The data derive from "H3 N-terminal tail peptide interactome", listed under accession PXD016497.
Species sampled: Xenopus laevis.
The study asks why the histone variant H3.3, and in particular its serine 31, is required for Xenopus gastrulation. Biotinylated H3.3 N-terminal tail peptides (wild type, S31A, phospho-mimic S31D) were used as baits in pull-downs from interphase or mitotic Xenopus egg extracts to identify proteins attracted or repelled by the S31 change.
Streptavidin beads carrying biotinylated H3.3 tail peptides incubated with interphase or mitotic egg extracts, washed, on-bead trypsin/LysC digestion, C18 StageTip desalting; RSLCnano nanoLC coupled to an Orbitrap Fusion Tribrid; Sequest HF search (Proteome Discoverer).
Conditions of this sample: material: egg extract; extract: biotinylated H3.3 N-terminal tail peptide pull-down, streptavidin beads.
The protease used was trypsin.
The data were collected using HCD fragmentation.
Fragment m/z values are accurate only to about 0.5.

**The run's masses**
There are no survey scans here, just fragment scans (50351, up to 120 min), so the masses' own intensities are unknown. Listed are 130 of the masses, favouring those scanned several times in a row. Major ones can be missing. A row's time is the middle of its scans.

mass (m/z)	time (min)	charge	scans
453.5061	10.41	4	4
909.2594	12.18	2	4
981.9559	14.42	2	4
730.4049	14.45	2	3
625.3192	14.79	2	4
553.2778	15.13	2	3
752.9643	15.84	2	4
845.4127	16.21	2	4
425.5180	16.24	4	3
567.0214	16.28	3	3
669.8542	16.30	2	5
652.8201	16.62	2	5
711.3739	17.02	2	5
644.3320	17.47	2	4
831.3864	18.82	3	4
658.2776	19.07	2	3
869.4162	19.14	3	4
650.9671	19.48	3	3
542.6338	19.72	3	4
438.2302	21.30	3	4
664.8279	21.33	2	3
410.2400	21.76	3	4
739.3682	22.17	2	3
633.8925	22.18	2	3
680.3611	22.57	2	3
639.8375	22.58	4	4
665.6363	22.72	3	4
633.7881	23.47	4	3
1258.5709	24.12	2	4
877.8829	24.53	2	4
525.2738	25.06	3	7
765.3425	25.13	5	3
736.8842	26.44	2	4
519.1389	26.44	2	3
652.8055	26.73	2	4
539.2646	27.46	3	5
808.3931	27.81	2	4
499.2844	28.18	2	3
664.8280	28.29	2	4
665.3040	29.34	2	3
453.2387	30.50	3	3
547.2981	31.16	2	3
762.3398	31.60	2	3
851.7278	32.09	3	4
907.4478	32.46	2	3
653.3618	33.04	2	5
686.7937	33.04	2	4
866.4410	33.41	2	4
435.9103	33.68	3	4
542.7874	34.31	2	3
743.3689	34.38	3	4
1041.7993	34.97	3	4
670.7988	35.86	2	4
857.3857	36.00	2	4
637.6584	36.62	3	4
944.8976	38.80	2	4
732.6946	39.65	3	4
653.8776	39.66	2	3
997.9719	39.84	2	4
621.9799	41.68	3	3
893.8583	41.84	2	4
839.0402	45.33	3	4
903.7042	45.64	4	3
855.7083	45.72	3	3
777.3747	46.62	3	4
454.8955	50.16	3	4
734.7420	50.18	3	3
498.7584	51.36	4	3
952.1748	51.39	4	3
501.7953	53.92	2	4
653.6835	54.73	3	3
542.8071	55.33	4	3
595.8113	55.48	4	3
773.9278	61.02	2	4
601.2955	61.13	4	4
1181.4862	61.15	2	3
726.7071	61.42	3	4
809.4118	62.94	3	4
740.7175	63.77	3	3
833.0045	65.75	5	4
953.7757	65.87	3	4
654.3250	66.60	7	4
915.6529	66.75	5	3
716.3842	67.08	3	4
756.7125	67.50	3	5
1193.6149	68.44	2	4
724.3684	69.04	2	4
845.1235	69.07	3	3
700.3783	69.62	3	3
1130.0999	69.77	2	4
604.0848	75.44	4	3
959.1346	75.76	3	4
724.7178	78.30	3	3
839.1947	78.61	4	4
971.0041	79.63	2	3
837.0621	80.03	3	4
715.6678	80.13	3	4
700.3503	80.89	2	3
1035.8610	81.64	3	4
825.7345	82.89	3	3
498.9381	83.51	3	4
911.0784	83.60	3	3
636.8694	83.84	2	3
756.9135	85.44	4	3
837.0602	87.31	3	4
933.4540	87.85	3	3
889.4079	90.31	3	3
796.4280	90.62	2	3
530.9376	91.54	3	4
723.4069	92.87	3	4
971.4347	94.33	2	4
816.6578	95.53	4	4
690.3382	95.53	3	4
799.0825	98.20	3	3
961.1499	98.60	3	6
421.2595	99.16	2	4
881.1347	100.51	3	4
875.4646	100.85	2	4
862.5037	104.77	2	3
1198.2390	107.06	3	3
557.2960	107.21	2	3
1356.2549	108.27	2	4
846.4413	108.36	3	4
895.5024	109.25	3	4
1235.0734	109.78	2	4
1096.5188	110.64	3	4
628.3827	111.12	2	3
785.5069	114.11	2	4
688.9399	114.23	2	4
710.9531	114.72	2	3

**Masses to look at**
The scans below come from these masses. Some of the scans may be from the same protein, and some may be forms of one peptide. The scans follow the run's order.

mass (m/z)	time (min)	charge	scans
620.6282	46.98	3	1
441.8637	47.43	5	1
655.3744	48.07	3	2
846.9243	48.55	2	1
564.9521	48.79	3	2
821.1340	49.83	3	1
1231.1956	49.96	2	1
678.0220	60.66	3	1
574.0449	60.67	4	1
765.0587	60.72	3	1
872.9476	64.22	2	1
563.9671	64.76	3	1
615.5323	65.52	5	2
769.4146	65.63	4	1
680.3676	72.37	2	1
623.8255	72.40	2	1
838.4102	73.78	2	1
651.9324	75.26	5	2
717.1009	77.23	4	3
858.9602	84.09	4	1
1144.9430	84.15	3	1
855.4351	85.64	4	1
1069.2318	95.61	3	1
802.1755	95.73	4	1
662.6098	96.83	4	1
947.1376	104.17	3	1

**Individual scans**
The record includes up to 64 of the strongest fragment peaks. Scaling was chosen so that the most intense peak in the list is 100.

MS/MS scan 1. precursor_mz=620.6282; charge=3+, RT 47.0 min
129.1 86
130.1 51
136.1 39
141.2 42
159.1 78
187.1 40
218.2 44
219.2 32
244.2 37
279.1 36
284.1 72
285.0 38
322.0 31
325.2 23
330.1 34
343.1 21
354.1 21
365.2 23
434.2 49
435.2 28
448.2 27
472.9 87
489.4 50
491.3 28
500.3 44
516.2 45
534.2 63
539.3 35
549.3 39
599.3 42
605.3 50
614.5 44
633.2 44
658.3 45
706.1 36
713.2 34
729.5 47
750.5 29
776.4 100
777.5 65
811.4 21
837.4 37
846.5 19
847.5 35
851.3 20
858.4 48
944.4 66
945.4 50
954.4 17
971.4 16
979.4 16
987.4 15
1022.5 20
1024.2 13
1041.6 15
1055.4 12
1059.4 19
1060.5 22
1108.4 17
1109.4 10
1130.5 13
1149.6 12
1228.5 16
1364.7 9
Peaks accounted for: y1-H2O (129.1); a2 (159.1); b2 (187.1); y2 (218.2); y4 (434.2); y9++ (472.9); b5-H2O (516.2); b5 (534.2); y5 (549.3); y12++ (614.5); b6 (633.2); y7 (776.4); y7 isotope (777.5); y16++ (837.4); y8 (847.5); y9 (944.4); y9 isotope (945.4); y10 (1059.4); y11 (1130.5)
Proposed peptides:
1) SVEM[+15.9949]AVPADPANLDSEAK, very high
From: acetyl-CoA carboxylase (LOC108715603, A0A1L8HZX3)

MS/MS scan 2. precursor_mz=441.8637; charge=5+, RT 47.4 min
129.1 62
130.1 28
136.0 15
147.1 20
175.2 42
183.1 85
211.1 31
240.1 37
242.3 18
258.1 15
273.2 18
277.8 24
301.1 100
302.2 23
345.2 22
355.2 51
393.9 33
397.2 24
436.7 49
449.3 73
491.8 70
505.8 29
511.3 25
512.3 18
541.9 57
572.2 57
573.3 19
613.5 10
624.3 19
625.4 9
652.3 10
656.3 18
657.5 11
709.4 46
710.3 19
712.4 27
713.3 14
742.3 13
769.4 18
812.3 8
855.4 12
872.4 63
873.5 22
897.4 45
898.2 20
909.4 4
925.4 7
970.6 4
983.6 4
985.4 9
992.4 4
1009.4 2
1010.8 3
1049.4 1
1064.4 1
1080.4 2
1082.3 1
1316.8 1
Peaks accounted for: imm. Y (136.0); y1 (175.2); b2 (242.3); y3 (345.2); b3 (355.2); y7++ (436.7); b7++ (449.3); b8++ (505.8); b4 (511.3); y9++ (541.9); y5 (572.2); y5 isotope (573.3); y6 (709.4); y6 isotope (710.3); b6 (769.4); y7-NH3 (855.4); y7 (872.4); y7 isotope (873.5); b7 (897.4); b7 isotope (898.2); y8 (985.4); b8-H2O (992.4); b8 (1010.8)
Proposed peptides:
1) LKLREEQLLPIYHQVAVR, very high
From: acetyl-CoA carboxylase (LOC108715603, A0A1L8HZX3)

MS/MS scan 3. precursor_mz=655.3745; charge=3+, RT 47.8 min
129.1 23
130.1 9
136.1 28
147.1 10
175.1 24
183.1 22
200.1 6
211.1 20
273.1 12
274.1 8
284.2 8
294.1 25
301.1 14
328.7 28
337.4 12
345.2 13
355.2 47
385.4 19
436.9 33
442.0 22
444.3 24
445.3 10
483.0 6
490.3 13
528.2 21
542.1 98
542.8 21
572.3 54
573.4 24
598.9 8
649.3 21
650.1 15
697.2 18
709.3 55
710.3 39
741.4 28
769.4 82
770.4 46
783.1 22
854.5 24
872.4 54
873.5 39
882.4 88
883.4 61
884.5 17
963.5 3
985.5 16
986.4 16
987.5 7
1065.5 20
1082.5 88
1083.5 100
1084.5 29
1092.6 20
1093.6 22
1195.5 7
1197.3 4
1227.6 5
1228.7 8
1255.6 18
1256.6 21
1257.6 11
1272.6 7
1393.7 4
Compared with scan 2, the neutral mass is about 241.18 Da lighter. Shared peaks include that scan's y1, y3, y5, y6, y7, y8 and y9++. Moved by the same mass, divided by the ion's charge: scan 2's b6 to 528.2 (b4 here), b7++ to 328.7 (b5++ here), b8 to 769.4 (b6 here), b8++ to 385.4 (b6++ here).
Peaks accounted for: y1 (175.1); b3++ (200.1); y2 (274.1); b5++ (328.7); y3 (345.2); y6++ (355.2); b6++ (385.4); y11+++ or y7++ (436.9); b7++ (442.0); y4 (444.3); y4 isotope (445.3); b8++ (490.3); b4 (528.2); y9++ (542.1); y5 (572.3); y5 isotope (573.4); precursor-H2O+++ (649.3); b11++ (697.2); y6 (709.3); a6 (741.4); b6 (769.4); b6 isotope (770.4); a7 or y7-H2O (854.5); y7 (872.4); b7 (882.4); b7 isotope (883.4); y8 (985.5); y9-NH3 (1065.5); y9 (1082.5); b9 (1092.6); y10 (1195.5); a10 (1227.6); b10 (1255.6)
Proposed peptides:
1) LREEQLLPIYHQVAVR, very high
From: acetyl-CoA carboxylase (LOC108715603, A0A1L8HZX3)

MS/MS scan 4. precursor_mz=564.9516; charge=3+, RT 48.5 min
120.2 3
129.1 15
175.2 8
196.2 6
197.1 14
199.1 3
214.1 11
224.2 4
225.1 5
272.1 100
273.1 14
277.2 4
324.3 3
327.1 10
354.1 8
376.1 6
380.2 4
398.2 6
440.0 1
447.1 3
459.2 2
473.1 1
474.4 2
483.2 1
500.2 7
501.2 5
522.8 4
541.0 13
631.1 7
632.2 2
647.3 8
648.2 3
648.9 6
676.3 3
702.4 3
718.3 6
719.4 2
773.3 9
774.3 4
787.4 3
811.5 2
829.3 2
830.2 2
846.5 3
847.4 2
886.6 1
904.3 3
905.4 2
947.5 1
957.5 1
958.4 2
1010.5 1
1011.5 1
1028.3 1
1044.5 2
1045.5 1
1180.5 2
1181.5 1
Peaks accounted for: imm. F (120.2); y1 (175.2); a2 (214.1); b2-H2O (224.2); b2-NH3 (225.1); y2 (272.1); y5++ (324.3); b3-NH3 (354.1); y8++ (474.4); b4-H2O (500.2); y9++ (522.8); y5 (647.3); y5 isotope (648.2); b12-H2O++ (702.4); y6 (718.3); y6 isotope (719.4); y7 (846.5); b7 (847.4); y8 (947.5); y9 (1044.5); y9 isotope (1045.5)
Proposed peptides:
1) QIEFMPTKAPYDPR, very high
From: acetyl-CoA carboxylase (LOC108715603, A0A1L8HZX3)

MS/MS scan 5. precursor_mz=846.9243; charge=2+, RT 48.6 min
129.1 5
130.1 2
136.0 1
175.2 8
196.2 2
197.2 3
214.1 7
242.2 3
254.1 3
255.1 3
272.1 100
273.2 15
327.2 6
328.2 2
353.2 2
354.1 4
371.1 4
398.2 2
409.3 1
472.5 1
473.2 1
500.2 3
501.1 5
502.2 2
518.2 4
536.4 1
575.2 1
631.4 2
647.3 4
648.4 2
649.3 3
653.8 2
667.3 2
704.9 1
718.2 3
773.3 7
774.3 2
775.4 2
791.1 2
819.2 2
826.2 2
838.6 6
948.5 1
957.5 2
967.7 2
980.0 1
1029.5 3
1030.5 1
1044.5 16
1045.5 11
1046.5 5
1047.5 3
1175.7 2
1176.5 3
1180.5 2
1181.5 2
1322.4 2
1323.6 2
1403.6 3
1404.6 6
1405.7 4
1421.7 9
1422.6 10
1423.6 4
The same neutral mass as scan 4, in a different charge state and at about the same time. Shared peaks include that scan's y1, y2, y5 and y9.
Peaks accounted for: imm. Y (136.0); y1 (175.2); a2 (214.1); b2 (242.2); y2-H2O (254.1); y2-NH3 (255.1); y2 (272.1); b3-H2O (353.2); b3-NH3 (354.1); b3 (371.1); b4-H2O (500.2); b4-NH3 (501.1); b4-NH3 isotope (502.2); b4 (518.2); b5-H2O (631.4); y5 (647.3); y5 isotope (648.4); b5 (649.3); b8-H2O (957.5); b9-NH3 (1029.5); b9-NH3 isotope (1030.5); y9 (1044.5); y9 isotope (1045.5); b9 (1046.5); b9 isotope (1047.5); b12-H2O (1403.6); b12-NH3 (1404.6); b12-NH3 isotope (1405.7); b12 (1421.7)
Proposed peptides:
1) QIEFMPTKAPYDPR, very high
From: acetyl-CoA carboxylase (LOC108715603, A0A1L8HZX3)

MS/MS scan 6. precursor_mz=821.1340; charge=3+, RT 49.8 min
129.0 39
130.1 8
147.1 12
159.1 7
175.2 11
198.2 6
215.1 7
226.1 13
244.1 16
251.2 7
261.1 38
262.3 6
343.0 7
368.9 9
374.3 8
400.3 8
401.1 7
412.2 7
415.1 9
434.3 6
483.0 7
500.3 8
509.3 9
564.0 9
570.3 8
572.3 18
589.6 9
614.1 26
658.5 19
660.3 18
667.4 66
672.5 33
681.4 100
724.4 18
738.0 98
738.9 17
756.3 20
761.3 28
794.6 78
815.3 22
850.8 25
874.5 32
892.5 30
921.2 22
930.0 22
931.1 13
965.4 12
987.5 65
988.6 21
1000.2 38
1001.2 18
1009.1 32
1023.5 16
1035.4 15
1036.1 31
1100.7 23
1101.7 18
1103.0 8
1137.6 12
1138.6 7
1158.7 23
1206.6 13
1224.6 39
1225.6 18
Peaks accounted for: y1-H2O (129.0); y1 (147.1); y2-NH3 (244.1); y2 (261.1); y3 (374.3); y7 (660.3); b6 (667.4); b12-H2O++ (672.5); b12++ (681.4); b13++ (738.0); y8 (761.3); b14++ (794.6); precursor-H2O+++ (815.3); b15++ (850.8); y9 (874.5); b16-H2O++ (892.5); b17-H2O++ (921.2); b17++ (930.0); b18++ (965.4); y10 (987.5); y10 isotope (988.6); b19-H2O++ (1000.2); b19++ (1009.1); b9 (1023.5); y11 (1100.7); y11 isotope (1101.7); b10 (1137.6); b10 isotope (1138.6); b11-H2O (1206.6); b11 (1224.6); b11 isotope (1225.6)
Proposed peptides:
1) LGQRVIQVENSHIILTGASALNK, very high
From: acetyl-CoA carboxylase (LOC108715603, A0A1L8HZX3)

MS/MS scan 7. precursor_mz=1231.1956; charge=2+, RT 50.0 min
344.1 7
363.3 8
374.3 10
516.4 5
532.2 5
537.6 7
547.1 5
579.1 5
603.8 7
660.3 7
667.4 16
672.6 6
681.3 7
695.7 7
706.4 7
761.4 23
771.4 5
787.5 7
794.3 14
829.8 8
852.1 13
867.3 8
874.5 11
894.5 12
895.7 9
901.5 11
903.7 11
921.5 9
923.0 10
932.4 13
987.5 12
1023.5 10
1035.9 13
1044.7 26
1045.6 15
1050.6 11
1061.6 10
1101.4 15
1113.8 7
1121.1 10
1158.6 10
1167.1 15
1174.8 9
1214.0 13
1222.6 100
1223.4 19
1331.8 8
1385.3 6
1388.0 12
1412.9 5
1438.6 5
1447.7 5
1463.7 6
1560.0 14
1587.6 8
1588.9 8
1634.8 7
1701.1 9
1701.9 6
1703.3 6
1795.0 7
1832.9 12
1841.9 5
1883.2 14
The same neutral mass as scan 6, in a different charge state and at about the same time. Recurring here: that scan's b9, b12++, b14++, y3, y7, y8, y9 and y10.
Peaks accounted for: y3 (374.3); y5 (532.2); y7 (660.3); b6 (667.4); b12++ (681.3); y8 (761.4); b14++ (794.3); y9 (874.5); b8 (894.5); b16++ (901.5); y10 (987.5); b9 (1023.5); b20++ (1044.7); y22++ (1174.8); precursor-H2O++ (1222.6); y17 (1795.0); b17-NH3 (1841.9)
Proposed peptides:
1) LGQRVIQVENSHIILTGASALNK, very high
From: acetyl-CoA carboxylase (LOC108715603, A0A1L8HZX3)

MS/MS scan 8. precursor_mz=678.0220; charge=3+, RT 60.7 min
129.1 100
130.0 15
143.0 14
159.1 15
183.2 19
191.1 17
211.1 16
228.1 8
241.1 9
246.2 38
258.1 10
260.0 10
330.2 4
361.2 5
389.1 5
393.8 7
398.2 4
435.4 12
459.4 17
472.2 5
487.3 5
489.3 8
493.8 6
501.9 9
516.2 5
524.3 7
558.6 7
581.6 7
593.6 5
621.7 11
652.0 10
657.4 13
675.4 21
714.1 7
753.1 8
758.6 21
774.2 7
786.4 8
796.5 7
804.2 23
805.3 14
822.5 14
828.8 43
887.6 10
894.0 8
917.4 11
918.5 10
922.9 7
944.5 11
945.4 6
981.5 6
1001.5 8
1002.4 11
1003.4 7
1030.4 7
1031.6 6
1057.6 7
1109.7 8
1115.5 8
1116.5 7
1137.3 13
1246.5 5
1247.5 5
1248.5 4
Peaks accounted for: imm. W (159.1); y2-H2O (228.1); y2 (246.2); b2 (260.0); b3 (389.1); b8-H2O++ (435.4); y7++ (459.4); y4-NH3 (472.2); y4 (489.3); b9++ (501.9); y5-H2O (657.4); y5 (675.4); y13++ (758.6); y6 (804.2); y6 isotope (805.3); y14++ (822.5); b15++ (894.0); y7 (917.4); b9 (1002.4); b9 isotope (1003.4); y8 (1030.4); b10 (1115.5); y10 (1246.5)
Proposed peptides:
1) MQEKGVITDILEWKDAR, very high
From: acetyl-CoA carboxylase (LOC108715603, A0A1L8HZX3)

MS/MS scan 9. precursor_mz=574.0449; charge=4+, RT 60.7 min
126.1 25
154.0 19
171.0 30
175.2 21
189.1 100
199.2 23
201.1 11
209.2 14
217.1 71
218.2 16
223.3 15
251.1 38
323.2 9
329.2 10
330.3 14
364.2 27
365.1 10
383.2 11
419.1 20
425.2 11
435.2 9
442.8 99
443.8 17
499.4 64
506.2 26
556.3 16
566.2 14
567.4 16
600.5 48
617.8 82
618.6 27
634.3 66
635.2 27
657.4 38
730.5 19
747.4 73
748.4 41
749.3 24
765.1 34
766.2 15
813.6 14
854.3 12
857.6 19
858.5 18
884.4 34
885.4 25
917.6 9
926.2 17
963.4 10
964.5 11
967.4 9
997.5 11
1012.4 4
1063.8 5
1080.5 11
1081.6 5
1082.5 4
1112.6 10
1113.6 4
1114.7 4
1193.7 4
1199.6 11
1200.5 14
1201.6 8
Peaks accounted for: y1 (175.2); a2 (189.1); b2 (217.1); b3 (330.3); b7++ (383.2); y3 (419.1); b4-H2O (425.2); y7++ (442.8); y8++ (499.4); y4 (506.2); y10++ (600.5); y16+++ (617.8); y5 (634.3); y5 isotope (635.2); y6 (747.4); y6 isotope (748.4); y13++ (765.1); y15++ (857.6); y7 (884.4); y7 isotope (885.4); y16++ (926.2); b9-H2O (963.4); b9-NH3 (964.5); y8 (997.5); y9 (1112.6); y9 isotope (1113.6); y10 (1199.6)
Proposed peptides:
1) SEILHANSELSDIHIQSMLR, very high
From: acetyl-CoA carboxylase (LOC108715603, A0A1L8HZX3)

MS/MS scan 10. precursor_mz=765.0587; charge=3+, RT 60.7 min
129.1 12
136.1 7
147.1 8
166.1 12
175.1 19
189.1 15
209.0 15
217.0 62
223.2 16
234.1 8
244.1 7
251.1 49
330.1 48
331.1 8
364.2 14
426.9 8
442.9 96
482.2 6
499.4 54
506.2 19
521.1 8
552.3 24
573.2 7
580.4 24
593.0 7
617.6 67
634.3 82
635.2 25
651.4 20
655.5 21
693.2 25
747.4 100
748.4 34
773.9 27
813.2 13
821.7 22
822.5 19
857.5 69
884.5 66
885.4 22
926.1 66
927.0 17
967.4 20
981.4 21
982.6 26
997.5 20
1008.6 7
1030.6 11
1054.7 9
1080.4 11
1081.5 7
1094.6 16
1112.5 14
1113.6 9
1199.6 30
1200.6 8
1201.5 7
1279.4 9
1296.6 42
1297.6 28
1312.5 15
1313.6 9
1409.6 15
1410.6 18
Same neutral mass as scan 9, in a different charge state and at about the same time. Recurring here: that scan's y7++, y8, y8++, y9, y10, y15++, y16++ and y16+++.
Peaks accounted for: y1 (175.1); a2 (189.1); b2 (217.0); b3 (330.1); b8++ (426.9); y7++ (442.9); b9-H2O++ (482.2); y8++ (499.4); y4 (506.2); b5 (580.4); y16+++ (617.6); y5 (634.3); y5 isotope (635.2); b6 (651.4); y17+++ (655.5); y18+++ (693.2); y6 (747.4); y6 isotope (748.4); b14++ (773.9); y15++ (857.5); y7 (884.5); y7 isotope (885.4); y16++ (926.1); b9 (981.4); y17++ (982.6); y8 (997.5); b10 or y9-H2O (1094.6); y9 (1112.5); y9 isotope (1113.6); y10 (1199.6); y10 isotope (1200.6); b12 (1296.6); b12 isotope (1297.6); b13 (1409.6)
Proposed peptides:
1) SEILHANSELSDIHIQSMLR, very high
From: acetyl-CoA carboxylase (LOC108715603, A0A1L8HZX3)

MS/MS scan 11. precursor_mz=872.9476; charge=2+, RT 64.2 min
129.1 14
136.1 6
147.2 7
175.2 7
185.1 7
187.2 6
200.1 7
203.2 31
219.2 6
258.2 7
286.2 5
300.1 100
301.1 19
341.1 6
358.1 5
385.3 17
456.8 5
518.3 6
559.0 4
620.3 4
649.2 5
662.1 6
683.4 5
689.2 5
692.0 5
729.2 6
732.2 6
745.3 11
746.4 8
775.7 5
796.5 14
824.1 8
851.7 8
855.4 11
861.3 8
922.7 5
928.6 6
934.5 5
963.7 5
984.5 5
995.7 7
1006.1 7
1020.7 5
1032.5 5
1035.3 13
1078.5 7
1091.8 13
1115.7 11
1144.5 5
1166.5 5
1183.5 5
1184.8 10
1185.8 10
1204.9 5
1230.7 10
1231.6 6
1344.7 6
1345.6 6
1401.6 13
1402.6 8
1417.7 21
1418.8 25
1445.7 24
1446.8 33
Peaks accounted for: y2-H2O (185.1); b2 (200.1); y2 (203.2); y3 (300.1); b6 (683.4); b7 (796.5); a8 (855.4); b9 (984.5); b10 (1115.7); b11 (1230.7); b11 isotope (1231.6); b12 (1344.7); b12 isotope (1345.6); a13 (1417.7); b13 (1445.7)
Proposed peptides:
1) AQLTRLLSTMDNTPPS, very high
From: acetyl-CoA carboxylase (LOC108715603, A0A1L8HZX3)

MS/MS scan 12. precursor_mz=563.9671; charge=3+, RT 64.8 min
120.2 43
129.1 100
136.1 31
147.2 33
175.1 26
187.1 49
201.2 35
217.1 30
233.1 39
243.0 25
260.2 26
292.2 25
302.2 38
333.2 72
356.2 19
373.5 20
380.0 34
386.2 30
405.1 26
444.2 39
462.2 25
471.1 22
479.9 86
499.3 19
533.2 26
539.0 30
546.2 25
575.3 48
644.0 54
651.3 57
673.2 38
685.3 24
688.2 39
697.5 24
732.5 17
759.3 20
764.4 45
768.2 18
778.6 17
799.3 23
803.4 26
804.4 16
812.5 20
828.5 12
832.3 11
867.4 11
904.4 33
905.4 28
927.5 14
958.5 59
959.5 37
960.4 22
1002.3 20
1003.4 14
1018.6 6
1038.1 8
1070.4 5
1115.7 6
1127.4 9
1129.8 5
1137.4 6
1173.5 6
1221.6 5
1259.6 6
Peaks accounted for: y1-H2O (129.1); y1 (147.2); b2-NH3 (243.0); b2 (260.2); y2 (333.2); b8++ (444.2); y3 (462.2); b4-H2O (499.3); a5 (546.2); y4 (575.3); y11++ (651.3); b6 (673.2); y5 (688.2); y6 (803.4); y6 isotope (804.4); y7 (904.4); b9 (1002.3); b9 isotope (1003.4); b10 (1115.7); y10 (1173.5)
Proposed peptides:
1) MQEKGVITDILEWK, low
2) MQEKGVITDIIEWK, low
The sequence fits with Ile and with Leu.
From: acetyl-CoA carboxylase (LOC108715603, A0A1L8HZX3)

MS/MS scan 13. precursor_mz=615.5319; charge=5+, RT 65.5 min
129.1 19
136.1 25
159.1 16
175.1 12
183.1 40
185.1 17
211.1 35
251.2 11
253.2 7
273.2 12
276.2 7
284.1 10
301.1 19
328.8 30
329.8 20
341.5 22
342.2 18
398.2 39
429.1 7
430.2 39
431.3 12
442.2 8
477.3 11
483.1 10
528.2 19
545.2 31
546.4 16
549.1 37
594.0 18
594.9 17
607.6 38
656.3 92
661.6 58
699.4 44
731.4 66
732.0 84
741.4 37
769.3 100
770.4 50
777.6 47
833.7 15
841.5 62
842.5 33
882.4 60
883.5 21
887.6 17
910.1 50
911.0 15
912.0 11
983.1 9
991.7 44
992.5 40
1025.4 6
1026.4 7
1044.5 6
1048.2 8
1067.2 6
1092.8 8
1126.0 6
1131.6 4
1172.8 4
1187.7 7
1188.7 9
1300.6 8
Against scan 3, the neutral mass is about 1109.52 Da heavier. The peaks in common include that scan's b4, b6, b7++, b9 and y1.
Peaks accounted for: imm. Y (136.1); y1 (175.1); b2-NH3 (253.2); y5++ (273.2); b5++ or y3 (328.8); y6++ (341.5); y7++ (398.2); y4 (430.2); y4 isotope (431.3); b7++ (442.2); b4 (528.2); y5 (545.2); b5 (656.3); y17+++ (661.6); y18+++ (699.4); y19+++ (731.4); b6 (769.3); b6 isotope (770.4); y14++ (777.6); y15++ (841.5); b7 or b22+++ (882.4); y16++ or y8 (910.1); y17++ (991.7); y18++ (1048.2); b9 (1092.8); b20-H2O++ (1187.7)
Proposed peptides:
1) LREEQLLPIYHQVAVRFADLHDTPGR, very high
From: acetyl-CoA carboxylase (LOC108715603, A0A1L8HZX3)

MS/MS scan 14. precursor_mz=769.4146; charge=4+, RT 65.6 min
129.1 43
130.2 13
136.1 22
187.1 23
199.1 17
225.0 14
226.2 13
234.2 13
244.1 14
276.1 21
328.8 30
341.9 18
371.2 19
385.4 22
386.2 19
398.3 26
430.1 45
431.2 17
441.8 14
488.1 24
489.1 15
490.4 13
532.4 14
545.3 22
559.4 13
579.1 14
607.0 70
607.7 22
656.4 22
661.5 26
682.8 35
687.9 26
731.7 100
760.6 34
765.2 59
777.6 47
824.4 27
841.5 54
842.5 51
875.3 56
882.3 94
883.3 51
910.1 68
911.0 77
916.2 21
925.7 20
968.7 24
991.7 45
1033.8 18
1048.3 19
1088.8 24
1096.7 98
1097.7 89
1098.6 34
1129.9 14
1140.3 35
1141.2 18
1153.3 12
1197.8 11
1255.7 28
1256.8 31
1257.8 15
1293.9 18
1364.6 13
Peaks accounted for: imm. Y (136.1); y3 or b5++ (328.8); a3 (371.2); b6++ (385.4); y7++ (398.3); y4 (430.1); y4 isotope (431.2); b7++ (441.8); b8++ (490.4); y5 (545.3); y16+++ (607.0); b5 (656.4); y17+++ (661.5); y19+++ (731.7); b19+++ or b12++ (760.6); y14++ (777.6); y15++ (841.5); b7 (882.3); b7 isotope (883.3); y16++ or y8 (910.1); y17++ (991.7); y18++ (1048.3); y19++ (1096.7); b19++ (1140.3); y20++ (1153.3); b10 (1255.7)
Proposed peptides:
1) LREEQLLPIYHQVAVRFADLHDTPGR at M+1, very high
From: acetyl-CoA carboxylase (LOC108715603, A0A1L8HZX3)

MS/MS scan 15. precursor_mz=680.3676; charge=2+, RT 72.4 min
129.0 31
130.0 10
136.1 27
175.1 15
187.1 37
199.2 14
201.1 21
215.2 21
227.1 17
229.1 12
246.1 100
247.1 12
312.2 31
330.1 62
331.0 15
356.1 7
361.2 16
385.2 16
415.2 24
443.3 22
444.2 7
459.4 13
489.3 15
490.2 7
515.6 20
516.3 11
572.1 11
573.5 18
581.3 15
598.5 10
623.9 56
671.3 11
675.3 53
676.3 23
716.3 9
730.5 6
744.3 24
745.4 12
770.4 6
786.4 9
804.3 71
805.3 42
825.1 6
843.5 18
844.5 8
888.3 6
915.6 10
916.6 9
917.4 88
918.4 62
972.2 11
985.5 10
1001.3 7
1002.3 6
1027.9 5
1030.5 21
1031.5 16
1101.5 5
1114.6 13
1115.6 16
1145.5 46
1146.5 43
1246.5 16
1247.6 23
Compared with scan 8, the neutral mass is about 672.32 Da lighter. Shared peaks include scan 8's y2, y4, y5, y6, y7, y7++, y8 and y10. Moved by the same mass: that scan's b9 to 330.1 (b3 here), b10 to 443.3 (b4 here).
Peaks accounted for: y1 (175.1); a2 (187.1); b2 (215.2); y2-NH3 (229.1); y2 (246.1); b3-H2O (312.2); b3 (330.1); y3 (361.2); a4 (415.2); b4 (443.3); b4 isotope (444.2); y7++ (459.4); y4 (489.3); y4 isotope (490.2); y8++ (516.3); y9++ (573.5); y10++ (623.9); precursor-H2O++ (671.3); y5 (675.3); y5 isotope (676.3); y6-H2O (786.4); y6 (804.3); y6 isotope (805.3); y7 (917.4); y7 isotope (918.4); y8 (1030.5); y8 isotope (1031.5); b9 (1114.6); y9 (1145.5); y10 (1246.5)
Proposed peptides:
1) ITDILEWKDAR, very high
From: acetyl-CoA carboxylase (LOC108715603, A0A1L8HZX3)

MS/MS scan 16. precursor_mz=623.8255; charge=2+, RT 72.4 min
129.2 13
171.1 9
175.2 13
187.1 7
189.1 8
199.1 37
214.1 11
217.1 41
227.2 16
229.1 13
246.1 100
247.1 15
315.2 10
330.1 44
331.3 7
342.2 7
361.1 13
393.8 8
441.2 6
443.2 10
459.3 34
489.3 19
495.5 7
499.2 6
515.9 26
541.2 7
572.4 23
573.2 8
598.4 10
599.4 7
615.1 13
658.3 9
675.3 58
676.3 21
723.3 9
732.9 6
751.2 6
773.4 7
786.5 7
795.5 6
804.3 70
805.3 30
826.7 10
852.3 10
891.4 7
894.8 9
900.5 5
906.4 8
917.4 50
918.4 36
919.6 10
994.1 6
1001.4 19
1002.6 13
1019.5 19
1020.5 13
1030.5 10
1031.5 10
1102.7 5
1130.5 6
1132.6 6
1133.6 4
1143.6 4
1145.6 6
Against scan 15, this peptide measures about 113.08 Da lighter. Recurring here: scan 15's y4, y5, y6, y7, y7++, y8, y8++ and y9. Shifted by that mass: that scan's b3 to 217.1 (b2 here), b4 to 330.1 (b3 here), b9 to 1001.4 (b8 here).
Peaks accounted for: y1 (175.2); a2 (189.1); b2-H2O (199.1); b2 (217.1); y2-NH3 (229.1); y2 (246.1); b3 (330.1); y3 (361.1); y6-H2O++ (393.8); b4 (443.2); y7++ (459.3); y4 (489.3); y8++ (515.9); b5 (572.4); y5-NH3 (658.3); y5 (675.3); y5 isotope (676.3); y6-H2O (786.5); y6 (804.3); y6 isotope (805.3); y7-NH3 (900.5); y7 (917.4); y7 isotope (918.4); b8 (1001.4); b8 isotope (1002.6); y8 (1030.5); y9 (1145.6)
Proposed peptides:
1) TDILEWKDAR, very high
From: acetyl-CoA carboxylase (LOC108715603, A0A1L8HZX3)

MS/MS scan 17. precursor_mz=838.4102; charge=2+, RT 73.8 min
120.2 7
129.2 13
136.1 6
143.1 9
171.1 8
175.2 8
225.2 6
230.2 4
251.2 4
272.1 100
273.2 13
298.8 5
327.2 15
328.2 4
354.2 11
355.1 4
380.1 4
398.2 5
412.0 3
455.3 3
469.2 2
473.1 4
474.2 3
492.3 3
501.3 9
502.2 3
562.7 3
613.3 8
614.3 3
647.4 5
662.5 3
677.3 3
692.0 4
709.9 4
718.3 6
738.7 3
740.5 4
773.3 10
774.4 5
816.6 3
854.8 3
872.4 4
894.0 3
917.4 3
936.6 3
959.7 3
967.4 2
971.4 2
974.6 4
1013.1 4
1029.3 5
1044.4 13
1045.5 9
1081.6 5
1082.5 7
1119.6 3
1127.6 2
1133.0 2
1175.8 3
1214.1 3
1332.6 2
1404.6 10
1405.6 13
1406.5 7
Relative to scan 4, the neutral mass is about 17.03 Da lighter. Recurring here: scan 4's y1, y2, y5, y6 and y9.
Peaks accounted for: imm. F (120.2); imm. Y (136.1); y1 (175.2); b2 (225.2); y2 (272.1); b3 (354.2); b3 isotope (355.1); b4 (501.3); b4 isotope (502.2); y5 (647.4); y6 (718.3); b9 (1029.3); y9 (1044.4); y9 isotope (1045.5); y10 (1175.8); b12 (1404.6)
Proposed peptides:
1) [-17.0265]-QIEFMPTKAPYDPR, very high
From: acetyl-CoA carboxylase (LOC108715603, A0A1L8HZX3)

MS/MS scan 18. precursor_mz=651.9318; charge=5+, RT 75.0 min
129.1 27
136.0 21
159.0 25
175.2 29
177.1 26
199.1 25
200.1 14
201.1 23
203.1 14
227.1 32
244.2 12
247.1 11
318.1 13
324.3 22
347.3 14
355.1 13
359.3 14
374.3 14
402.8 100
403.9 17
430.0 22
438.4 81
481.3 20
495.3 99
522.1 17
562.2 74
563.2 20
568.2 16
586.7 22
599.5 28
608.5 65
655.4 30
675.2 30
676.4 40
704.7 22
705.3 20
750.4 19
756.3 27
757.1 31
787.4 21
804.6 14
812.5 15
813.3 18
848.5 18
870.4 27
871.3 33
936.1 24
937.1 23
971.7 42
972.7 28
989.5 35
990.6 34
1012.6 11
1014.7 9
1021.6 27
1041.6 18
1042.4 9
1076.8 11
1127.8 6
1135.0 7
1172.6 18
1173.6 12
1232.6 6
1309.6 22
Peaks accounted for: y1 (175.2); y3 (374.3); b7++ (402.8); b8++ (438.4); b9++ (495.3); y5 (562.2); y5 isotope (563.2); y10++ (586.7); b11++ (608.5); y11++ (655.4); y6 or y18-H2O+++ (675.2); b6 (676.4); b7-NH3 (787.4); y7 (812.5); y14++ (813.3); y15++ (870.4); y16++ (936.1); y17++ (971.7); b9 (989.5); y9 (1041.6); y9 isotope (1042.4); y10 (1172.6); y10 isotope (1173.6); y11 (1309.6)
Proposed peptides:
1) HIRGLVQANPEVAMDCIVHMTQHITSAQR, very high
From: acetyl-CoA carboxylase (LOC108715603, A0A1L8HZX3)

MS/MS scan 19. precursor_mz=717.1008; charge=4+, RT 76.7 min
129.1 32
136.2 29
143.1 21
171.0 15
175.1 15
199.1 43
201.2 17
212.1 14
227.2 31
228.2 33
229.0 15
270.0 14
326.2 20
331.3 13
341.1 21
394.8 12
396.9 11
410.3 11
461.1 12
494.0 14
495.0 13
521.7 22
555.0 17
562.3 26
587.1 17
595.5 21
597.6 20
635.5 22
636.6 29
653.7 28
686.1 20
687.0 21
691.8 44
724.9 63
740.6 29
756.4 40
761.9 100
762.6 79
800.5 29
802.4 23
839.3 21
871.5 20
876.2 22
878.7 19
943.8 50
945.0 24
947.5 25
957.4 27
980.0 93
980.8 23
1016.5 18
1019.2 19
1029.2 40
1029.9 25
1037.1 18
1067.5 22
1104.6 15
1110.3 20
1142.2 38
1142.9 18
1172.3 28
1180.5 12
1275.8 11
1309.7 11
Against scan 18, this peptide measures about 390.25 Da lighter. Recurring here: scan 18's y1, y5 and y11.
Peaks accounted for: a2 (143.1); b2 (171.0); y1 (175.1); b3 (270.0); y4 (461.1); y5 (562.3); y16++ (943.8); y18++ (1029.2); y20++ (1142.2); y11 (1309.7)
Proposed peptides:
1) GLVQANPEVAM[+15.9949]DCIVHMTQHITSAQR, moderate
2) GLVQANPEVAMDCIVHM[+15.9949]TQHITSAQR, very low
The site of the modification is ambiguous.
From: acetyl-CoA carboxylase (LOC108715603, A0A1L8HZX3)

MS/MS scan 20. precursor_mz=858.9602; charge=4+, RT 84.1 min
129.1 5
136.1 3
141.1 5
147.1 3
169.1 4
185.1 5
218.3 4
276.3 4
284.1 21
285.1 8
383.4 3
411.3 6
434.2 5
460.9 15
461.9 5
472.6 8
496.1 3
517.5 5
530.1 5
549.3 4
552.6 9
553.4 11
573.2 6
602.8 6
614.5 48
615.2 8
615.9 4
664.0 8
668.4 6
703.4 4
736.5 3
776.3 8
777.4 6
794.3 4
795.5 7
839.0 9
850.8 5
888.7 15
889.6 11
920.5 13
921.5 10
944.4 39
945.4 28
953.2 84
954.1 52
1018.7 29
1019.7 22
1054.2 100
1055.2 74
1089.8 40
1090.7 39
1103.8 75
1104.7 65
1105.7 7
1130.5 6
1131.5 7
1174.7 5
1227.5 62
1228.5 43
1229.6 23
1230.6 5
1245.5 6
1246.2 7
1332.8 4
Against scan 1, this peptide measures about 1572.95 Da heavier. The peaks in common include scan 1's y2, y4, y5, y7, y9, y9++, y11 and y12++.
Peaks accounted for: y1-H2O (129.1); y1 (147.1); y2 (218.3); b9++ (411.3); y4 (434.2); b10++ (460.9); y9++ (472.6); b11++ (517.5); y5 (549.3); b12++ (552.6); y12++ (614.5); y13++ (664.0); y7 (776.3); b16++ (795.5); b17++ (839.0); b18++ (888.7); b10 (920.5); b10 isotope (921.5); y9 (944.4); y9 isotope (945.4); b19++ (953.2); b20++ (1018.7); b21++ (1054.2); b22++ (1103.8); y11 (1130.5); y12 (1227.5); y12 isotope (1228.5); b25++ (1245.5); b14 (1332.8)
Proposed peptides:
1) ARLGGIPVGVIAVETRSVEMAVPADPANLDSEAK, very high
From: acetyl-CoA carboxylase (LOC108715603, A0A1L8HZX3)

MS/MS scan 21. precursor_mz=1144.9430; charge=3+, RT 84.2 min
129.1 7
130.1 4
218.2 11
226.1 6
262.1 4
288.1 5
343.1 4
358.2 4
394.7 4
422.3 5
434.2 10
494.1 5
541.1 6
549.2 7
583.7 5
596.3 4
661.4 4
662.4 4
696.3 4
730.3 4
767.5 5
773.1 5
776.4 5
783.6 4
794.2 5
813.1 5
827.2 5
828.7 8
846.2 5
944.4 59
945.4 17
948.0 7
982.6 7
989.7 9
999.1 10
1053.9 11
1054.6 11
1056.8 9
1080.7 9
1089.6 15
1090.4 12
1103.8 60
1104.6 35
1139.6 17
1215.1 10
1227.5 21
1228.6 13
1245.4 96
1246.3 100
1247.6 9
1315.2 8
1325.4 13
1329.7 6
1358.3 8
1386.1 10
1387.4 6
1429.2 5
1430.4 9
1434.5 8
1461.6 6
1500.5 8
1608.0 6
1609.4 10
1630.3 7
Same neutral mass as scan 20, at another charge and at about the same time. Recurring here: that scan's b22++, b25++, y2, y4, y5, y7, y9 and y12.
Peaks accounted for: y1-H2O (129.1); y2 (218.2); y4 (434.2); y5 (549.2); y7 (776.4); y9 (944.4); y9 isotope (945.4); b21++ (1053.9); b22++ (1103.8); y12 (1227.5); y12 isotope (1228.6); b25++ (1245.4); b28++ (1386.1); b30++ (1500.5)
Proposed peptides:
1) ARLGGIPVGVIAVETRSVEMAVPADPANLDSEAK, high
From: acetyl-CoA carboxylase (LOC108715603, A0A1L8HZX3)

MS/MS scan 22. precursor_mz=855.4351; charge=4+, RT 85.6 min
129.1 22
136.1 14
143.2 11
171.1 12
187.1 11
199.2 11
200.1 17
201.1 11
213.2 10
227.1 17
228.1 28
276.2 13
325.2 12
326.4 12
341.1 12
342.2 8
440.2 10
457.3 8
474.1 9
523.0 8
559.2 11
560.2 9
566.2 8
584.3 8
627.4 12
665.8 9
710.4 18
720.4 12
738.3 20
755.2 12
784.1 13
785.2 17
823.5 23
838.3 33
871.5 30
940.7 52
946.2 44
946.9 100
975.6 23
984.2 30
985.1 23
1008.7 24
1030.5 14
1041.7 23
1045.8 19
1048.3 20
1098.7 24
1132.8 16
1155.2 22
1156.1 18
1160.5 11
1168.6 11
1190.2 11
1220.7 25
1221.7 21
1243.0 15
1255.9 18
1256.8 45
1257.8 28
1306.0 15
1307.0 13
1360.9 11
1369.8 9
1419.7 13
Peaks accounted for: a2 (143.2); b2 (171.1); y2 (276.2); b6-NH3 or y10++ (566.2); y15++ (871.5); y25+++ (946.2); b18-H2O++ or b18-NH3++ (946.9); y9 (1030.5); y20++ (1155.2); y21++ (1220.7); y23++ (1306.0)
Proposed peptides:
1) GLVQANPEVAMDCIVHMTQHITSAQRAQLTR, very high
From: acetyl-CoA carboxylase (LOC108715603, A0A1L8HZX3)

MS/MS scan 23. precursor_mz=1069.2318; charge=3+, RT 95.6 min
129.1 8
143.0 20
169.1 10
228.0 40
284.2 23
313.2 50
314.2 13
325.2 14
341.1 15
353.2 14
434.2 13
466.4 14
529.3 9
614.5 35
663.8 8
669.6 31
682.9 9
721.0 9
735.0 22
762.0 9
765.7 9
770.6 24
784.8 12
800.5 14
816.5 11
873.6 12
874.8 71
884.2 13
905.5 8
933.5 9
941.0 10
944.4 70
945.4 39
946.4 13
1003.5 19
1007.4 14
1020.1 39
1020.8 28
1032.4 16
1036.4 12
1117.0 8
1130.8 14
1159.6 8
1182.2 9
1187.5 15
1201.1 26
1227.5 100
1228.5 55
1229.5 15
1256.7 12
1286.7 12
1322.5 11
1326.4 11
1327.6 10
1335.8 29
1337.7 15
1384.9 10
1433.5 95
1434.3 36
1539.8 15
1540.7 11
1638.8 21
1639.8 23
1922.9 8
Relative to scan 21, this peptide measures about 227.13 Da lighter. The peaks in common include scan 21's y4, y9 and y12.
Peaks accounted for: y1-H2O (129.1); a2 (143.0); b3 (228.0); a4 (313.2); b4 (341.1); y4 (434.2); y12++ (614.5); y13++ (663.8); b19++ (941.0); y9 (944.4); y9 isotope (945.4); y12 (1227.5); y12 isotope (1228.5); y13 or y26-H2O++ (1326.4); y27++ (1384.9); y28++ (1433.5)
Proposed peptides:
1) LGGIPVGVIAVETRSVEMAVPADPANLDSEAK, high
From: acetyl-CoA carboxylase (LOC108715603, A0A1L8HZX3)

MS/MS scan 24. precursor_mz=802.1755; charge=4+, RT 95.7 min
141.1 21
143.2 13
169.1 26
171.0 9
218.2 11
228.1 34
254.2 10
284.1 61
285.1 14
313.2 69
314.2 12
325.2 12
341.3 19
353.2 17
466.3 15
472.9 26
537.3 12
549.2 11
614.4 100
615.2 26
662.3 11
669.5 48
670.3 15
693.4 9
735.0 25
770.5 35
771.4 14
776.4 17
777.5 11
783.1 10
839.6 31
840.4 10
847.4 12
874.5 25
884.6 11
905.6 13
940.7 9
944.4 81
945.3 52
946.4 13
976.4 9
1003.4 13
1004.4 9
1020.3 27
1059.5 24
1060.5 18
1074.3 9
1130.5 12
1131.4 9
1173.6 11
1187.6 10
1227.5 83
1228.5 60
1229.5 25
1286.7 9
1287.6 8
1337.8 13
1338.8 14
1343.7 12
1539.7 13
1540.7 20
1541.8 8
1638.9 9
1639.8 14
The same neutral mass as scan 23, at another charge and at about the same time. The peaks in common include that scan's b3, b4, b19++, y9, y12 and y12++.
Peaks accounted for: b2 (171.0); y2 (218.2); b3 (228.1); a4 (313.2); b4 (341.3); y9++ (472.9); b6 (537.3); y5 (549.2); y12++ (614.4); y6 (662.3); b8 (693.4); y7 (776.4); y7 isotope (777.5); b17++ (839.6); y8 (847.4); b19++ (940.7); y9 (944.4); y9 isotope (945.3); y10 (1059.5); y10 isotope (1060.5); b22++ (1074.3); y11 (1130.5); y11 isotope (1131.4); y12 (1227.5); y12 isotope (1228.5); y16-H2O (1639.8)
Proposed peptides:
1) LGGIPVGVIAVETRSVEMAVPADPANLDSEAK, very high
From: acetyl-CoA carboxylase (LOC108715603, A0A1L8HZX3)

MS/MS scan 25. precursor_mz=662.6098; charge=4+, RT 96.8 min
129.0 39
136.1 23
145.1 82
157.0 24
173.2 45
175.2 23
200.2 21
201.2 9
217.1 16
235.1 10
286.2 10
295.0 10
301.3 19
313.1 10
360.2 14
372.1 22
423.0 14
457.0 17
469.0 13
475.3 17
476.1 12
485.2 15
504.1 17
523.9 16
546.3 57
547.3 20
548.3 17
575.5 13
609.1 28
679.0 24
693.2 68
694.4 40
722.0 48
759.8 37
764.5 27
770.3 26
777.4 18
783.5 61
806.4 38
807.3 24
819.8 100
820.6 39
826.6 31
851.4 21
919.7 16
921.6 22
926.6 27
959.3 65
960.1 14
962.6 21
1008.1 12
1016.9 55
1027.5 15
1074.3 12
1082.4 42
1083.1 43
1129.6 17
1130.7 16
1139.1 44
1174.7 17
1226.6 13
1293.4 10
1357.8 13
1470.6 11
Peaks accounted for: a2 (145.1); b2 (173.2); y1 (175.2); b3 (301.3); b4 (372.1); y3 (475.3); b5 (485.2); y4 (546.3); y4 isotope (547.3); y5 (693.2); y5 isotope (694.4); y17+++ (722.0); b13++ or y18+++ (759.8); y12++ (764.5); y19+++ (783.5); y6 (806.4); y6 isotope (807.3); y7 (919.7); b16++ (921.6); y15++ (959.3); y16++ (1016.9); y17++ (1082.4); y9 (1129.6); y18++ (1139.1)
Proposed peptides:
1) TAQAIMDFNKERLPLLIFANWR, very high
From: acetyl-CoA carboxylase (LOC108715603, A0A1L8HZX3)

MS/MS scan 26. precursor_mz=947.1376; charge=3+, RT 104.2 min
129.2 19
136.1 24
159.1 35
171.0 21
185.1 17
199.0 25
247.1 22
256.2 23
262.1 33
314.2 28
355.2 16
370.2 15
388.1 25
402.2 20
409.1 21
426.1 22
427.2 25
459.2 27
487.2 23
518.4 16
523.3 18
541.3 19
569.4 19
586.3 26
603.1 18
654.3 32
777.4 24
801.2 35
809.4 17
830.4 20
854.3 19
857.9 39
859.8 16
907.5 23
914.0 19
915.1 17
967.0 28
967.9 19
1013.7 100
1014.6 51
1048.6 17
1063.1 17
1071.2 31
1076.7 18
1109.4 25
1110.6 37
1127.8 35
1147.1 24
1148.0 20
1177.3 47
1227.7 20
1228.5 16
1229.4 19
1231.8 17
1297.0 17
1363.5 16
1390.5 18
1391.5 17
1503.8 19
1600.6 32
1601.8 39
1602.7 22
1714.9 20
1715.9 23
Peaks accounted for: imm. Y (136.1); imm. W (159.1); y2 (262.1); b4-H2O (370.2); b4 (388.1); a5 (459.2); b5 (487.2); b6 (586.3); y13++ (801.2); y7 (854.3); y14++ (857.9); y17++ (1013.7); y18++ (1071.2); b20++ (1110.6); y19++ (1127.8); y20++ (1177.3); y10 (1227.7); y10 isotope (1228.5); y23++ (1363.5); y11 (1390.5); y11 isotope (1391.5); y12 (1503.8); y13 (1600.6); y13 isotope (1601.8)
Proposed peptides:
1) GGSWVVIDPTINPLYMELYADKDSR, very high
From: acetyl-CoA carboxylase (LOC108715603, A0A1L8HZX3)

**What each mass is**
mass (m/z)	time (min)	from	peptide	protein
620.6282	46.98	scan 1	SVEM[+15.9949]AVPADPANLDSEAK	acetyl-CoA carboxylase (A0A1L8HZX3)
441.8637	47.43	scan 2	LKLREEQLLPIYHQVAVR	acetyl-CoA carboxylase (A0A1L8HZX3)
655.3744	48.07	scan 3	LREEQLLPIYHQVAVR	acetyl-CoA carboxylase (A0A1L8HZX3)
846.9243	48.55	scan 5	QIEFMPTKAPYDPR	acetyl-CoA carboxylase (A0A1L8HZX3)
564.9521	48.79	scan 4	QIEFMPTKAPYDPR	acetyl-CoA carboxylase (A0A1L8HZX3)
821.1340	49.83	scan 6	LGQRVIQVENSHIILTGASALNK	acetyl-CoA carboxylase (A0A1L8HZX3)
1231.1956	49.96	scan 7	LGQRVIQVENSHIILTGASALNK	acetyl-CoA carboxylase (A0A1L8HZX3)
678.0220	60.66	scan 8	MQEKGVITDILEWKDAR	acetyl-CoA carboxylase (A0A1L8HZX3)
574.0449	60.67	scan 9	SEILHANSELSDIHIQSMLR	acetyl-CoA carboxylase (A0A1L8HZX3)
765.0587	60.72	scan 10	SEILHANSELSDIHIQSMLR	acetyl-CoA carboxylase (A0A1L8HZX3)
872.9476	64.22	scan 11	AQLTRLLSTMDNTPPS	acetyl-CoA carboxylase (A0A1L8HZX3)
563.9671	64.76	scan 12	MQEKGVITDILEWK (I or L uncertain)	acetyl-CoA carboxylase (A0A1L8HZX3)
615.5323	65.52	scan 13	LREEQLLPIYHQVAVRFADLHDTPGR	acetyl-CoA carboxylase (A0A1L8HZX3)
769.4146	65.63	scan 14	LREEQLLPIYHQVAVRFADLHDTPGR at M+1	acetyl-CoA carboxylase (A0A1L8HZX3)
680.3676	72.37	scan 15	ITDILEWKDAR	acetyl-CoA carboxylase (A0A1L8HZX3)
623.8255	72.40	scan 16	TDILEWKDAR	acetyl-CoA carboxylase (A0A1L8HZX3)
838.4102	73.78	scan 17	[-17.0265]-QIEFMPTKAPYDPR	acetyl-CoA carboxylase (A0A1L8HZX3)
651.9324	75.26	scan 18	HIRGLVQANPEVAMDCIVHMTQHITSAQR	acetyl-CoA carboxylase (A0A1L8HZX3)
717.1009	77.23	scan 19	GLVQANPEVAM[+15.9949]DCIVHMTQHITSAQR (site uncertain)	acetyl-CoA carboxylase (A0A1L8HZX3)
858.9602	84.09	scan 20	ARLGGIPVGVIAVETRSVEMAVPADPANLDSEAK	acetyl-CoA carboxylase (A0A1L8HZX3)
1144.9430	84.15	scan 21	ARLGGIPVGVIAVETRSVEMAVPADPANLDSEAK	acetyl-CoA carboxylase (A0A1L8HZX3)
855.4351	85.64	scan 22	GLVQANPEVAMDCIVHMTQHITSAQRAQLTR	acetyl-CoA carboxylase (A0A1L8HZX3)
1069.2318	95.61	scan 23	LGGIPVGVIAVETRSVEMAVPADPANLDSEAK	acetyl-CoA carboxylase (A0A1L8HZX3)
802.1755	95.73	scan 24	LGGIPVGVIAVETRSVEMAVPADPANLDSEAK	acetyl-CoA carboxylase (A0A1L8HZX3)
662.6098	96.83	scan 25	TAQAIMDFNKERLPLLIFANWR	acetyl-CoA carboxylase (A0A1L8HZX3)
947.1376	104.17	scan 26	GGSWVVIDPTINPLYMELYADKDSR	acetyl-CoA carboxylase (A0A1L8HZX3)

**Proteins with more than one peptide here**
- Scans 1, 2, 3, 4, 5, 6, 7, 8, 9, 10, 11, 12, 13, 14, 15, 16, 17, 18, 19, 20, 21, 22, 23, 24, 25 and 26: 19 peptides of acetyl-CoA carboxylase (LOC108715603, A0A1L8HZX3). These scans cover residues 1913-1935, 2001-2014, 2055-2088, 2105-2126, 2169-2193, 2247-2291, 2309-2328 and 2382-2426 of its 2426 residues.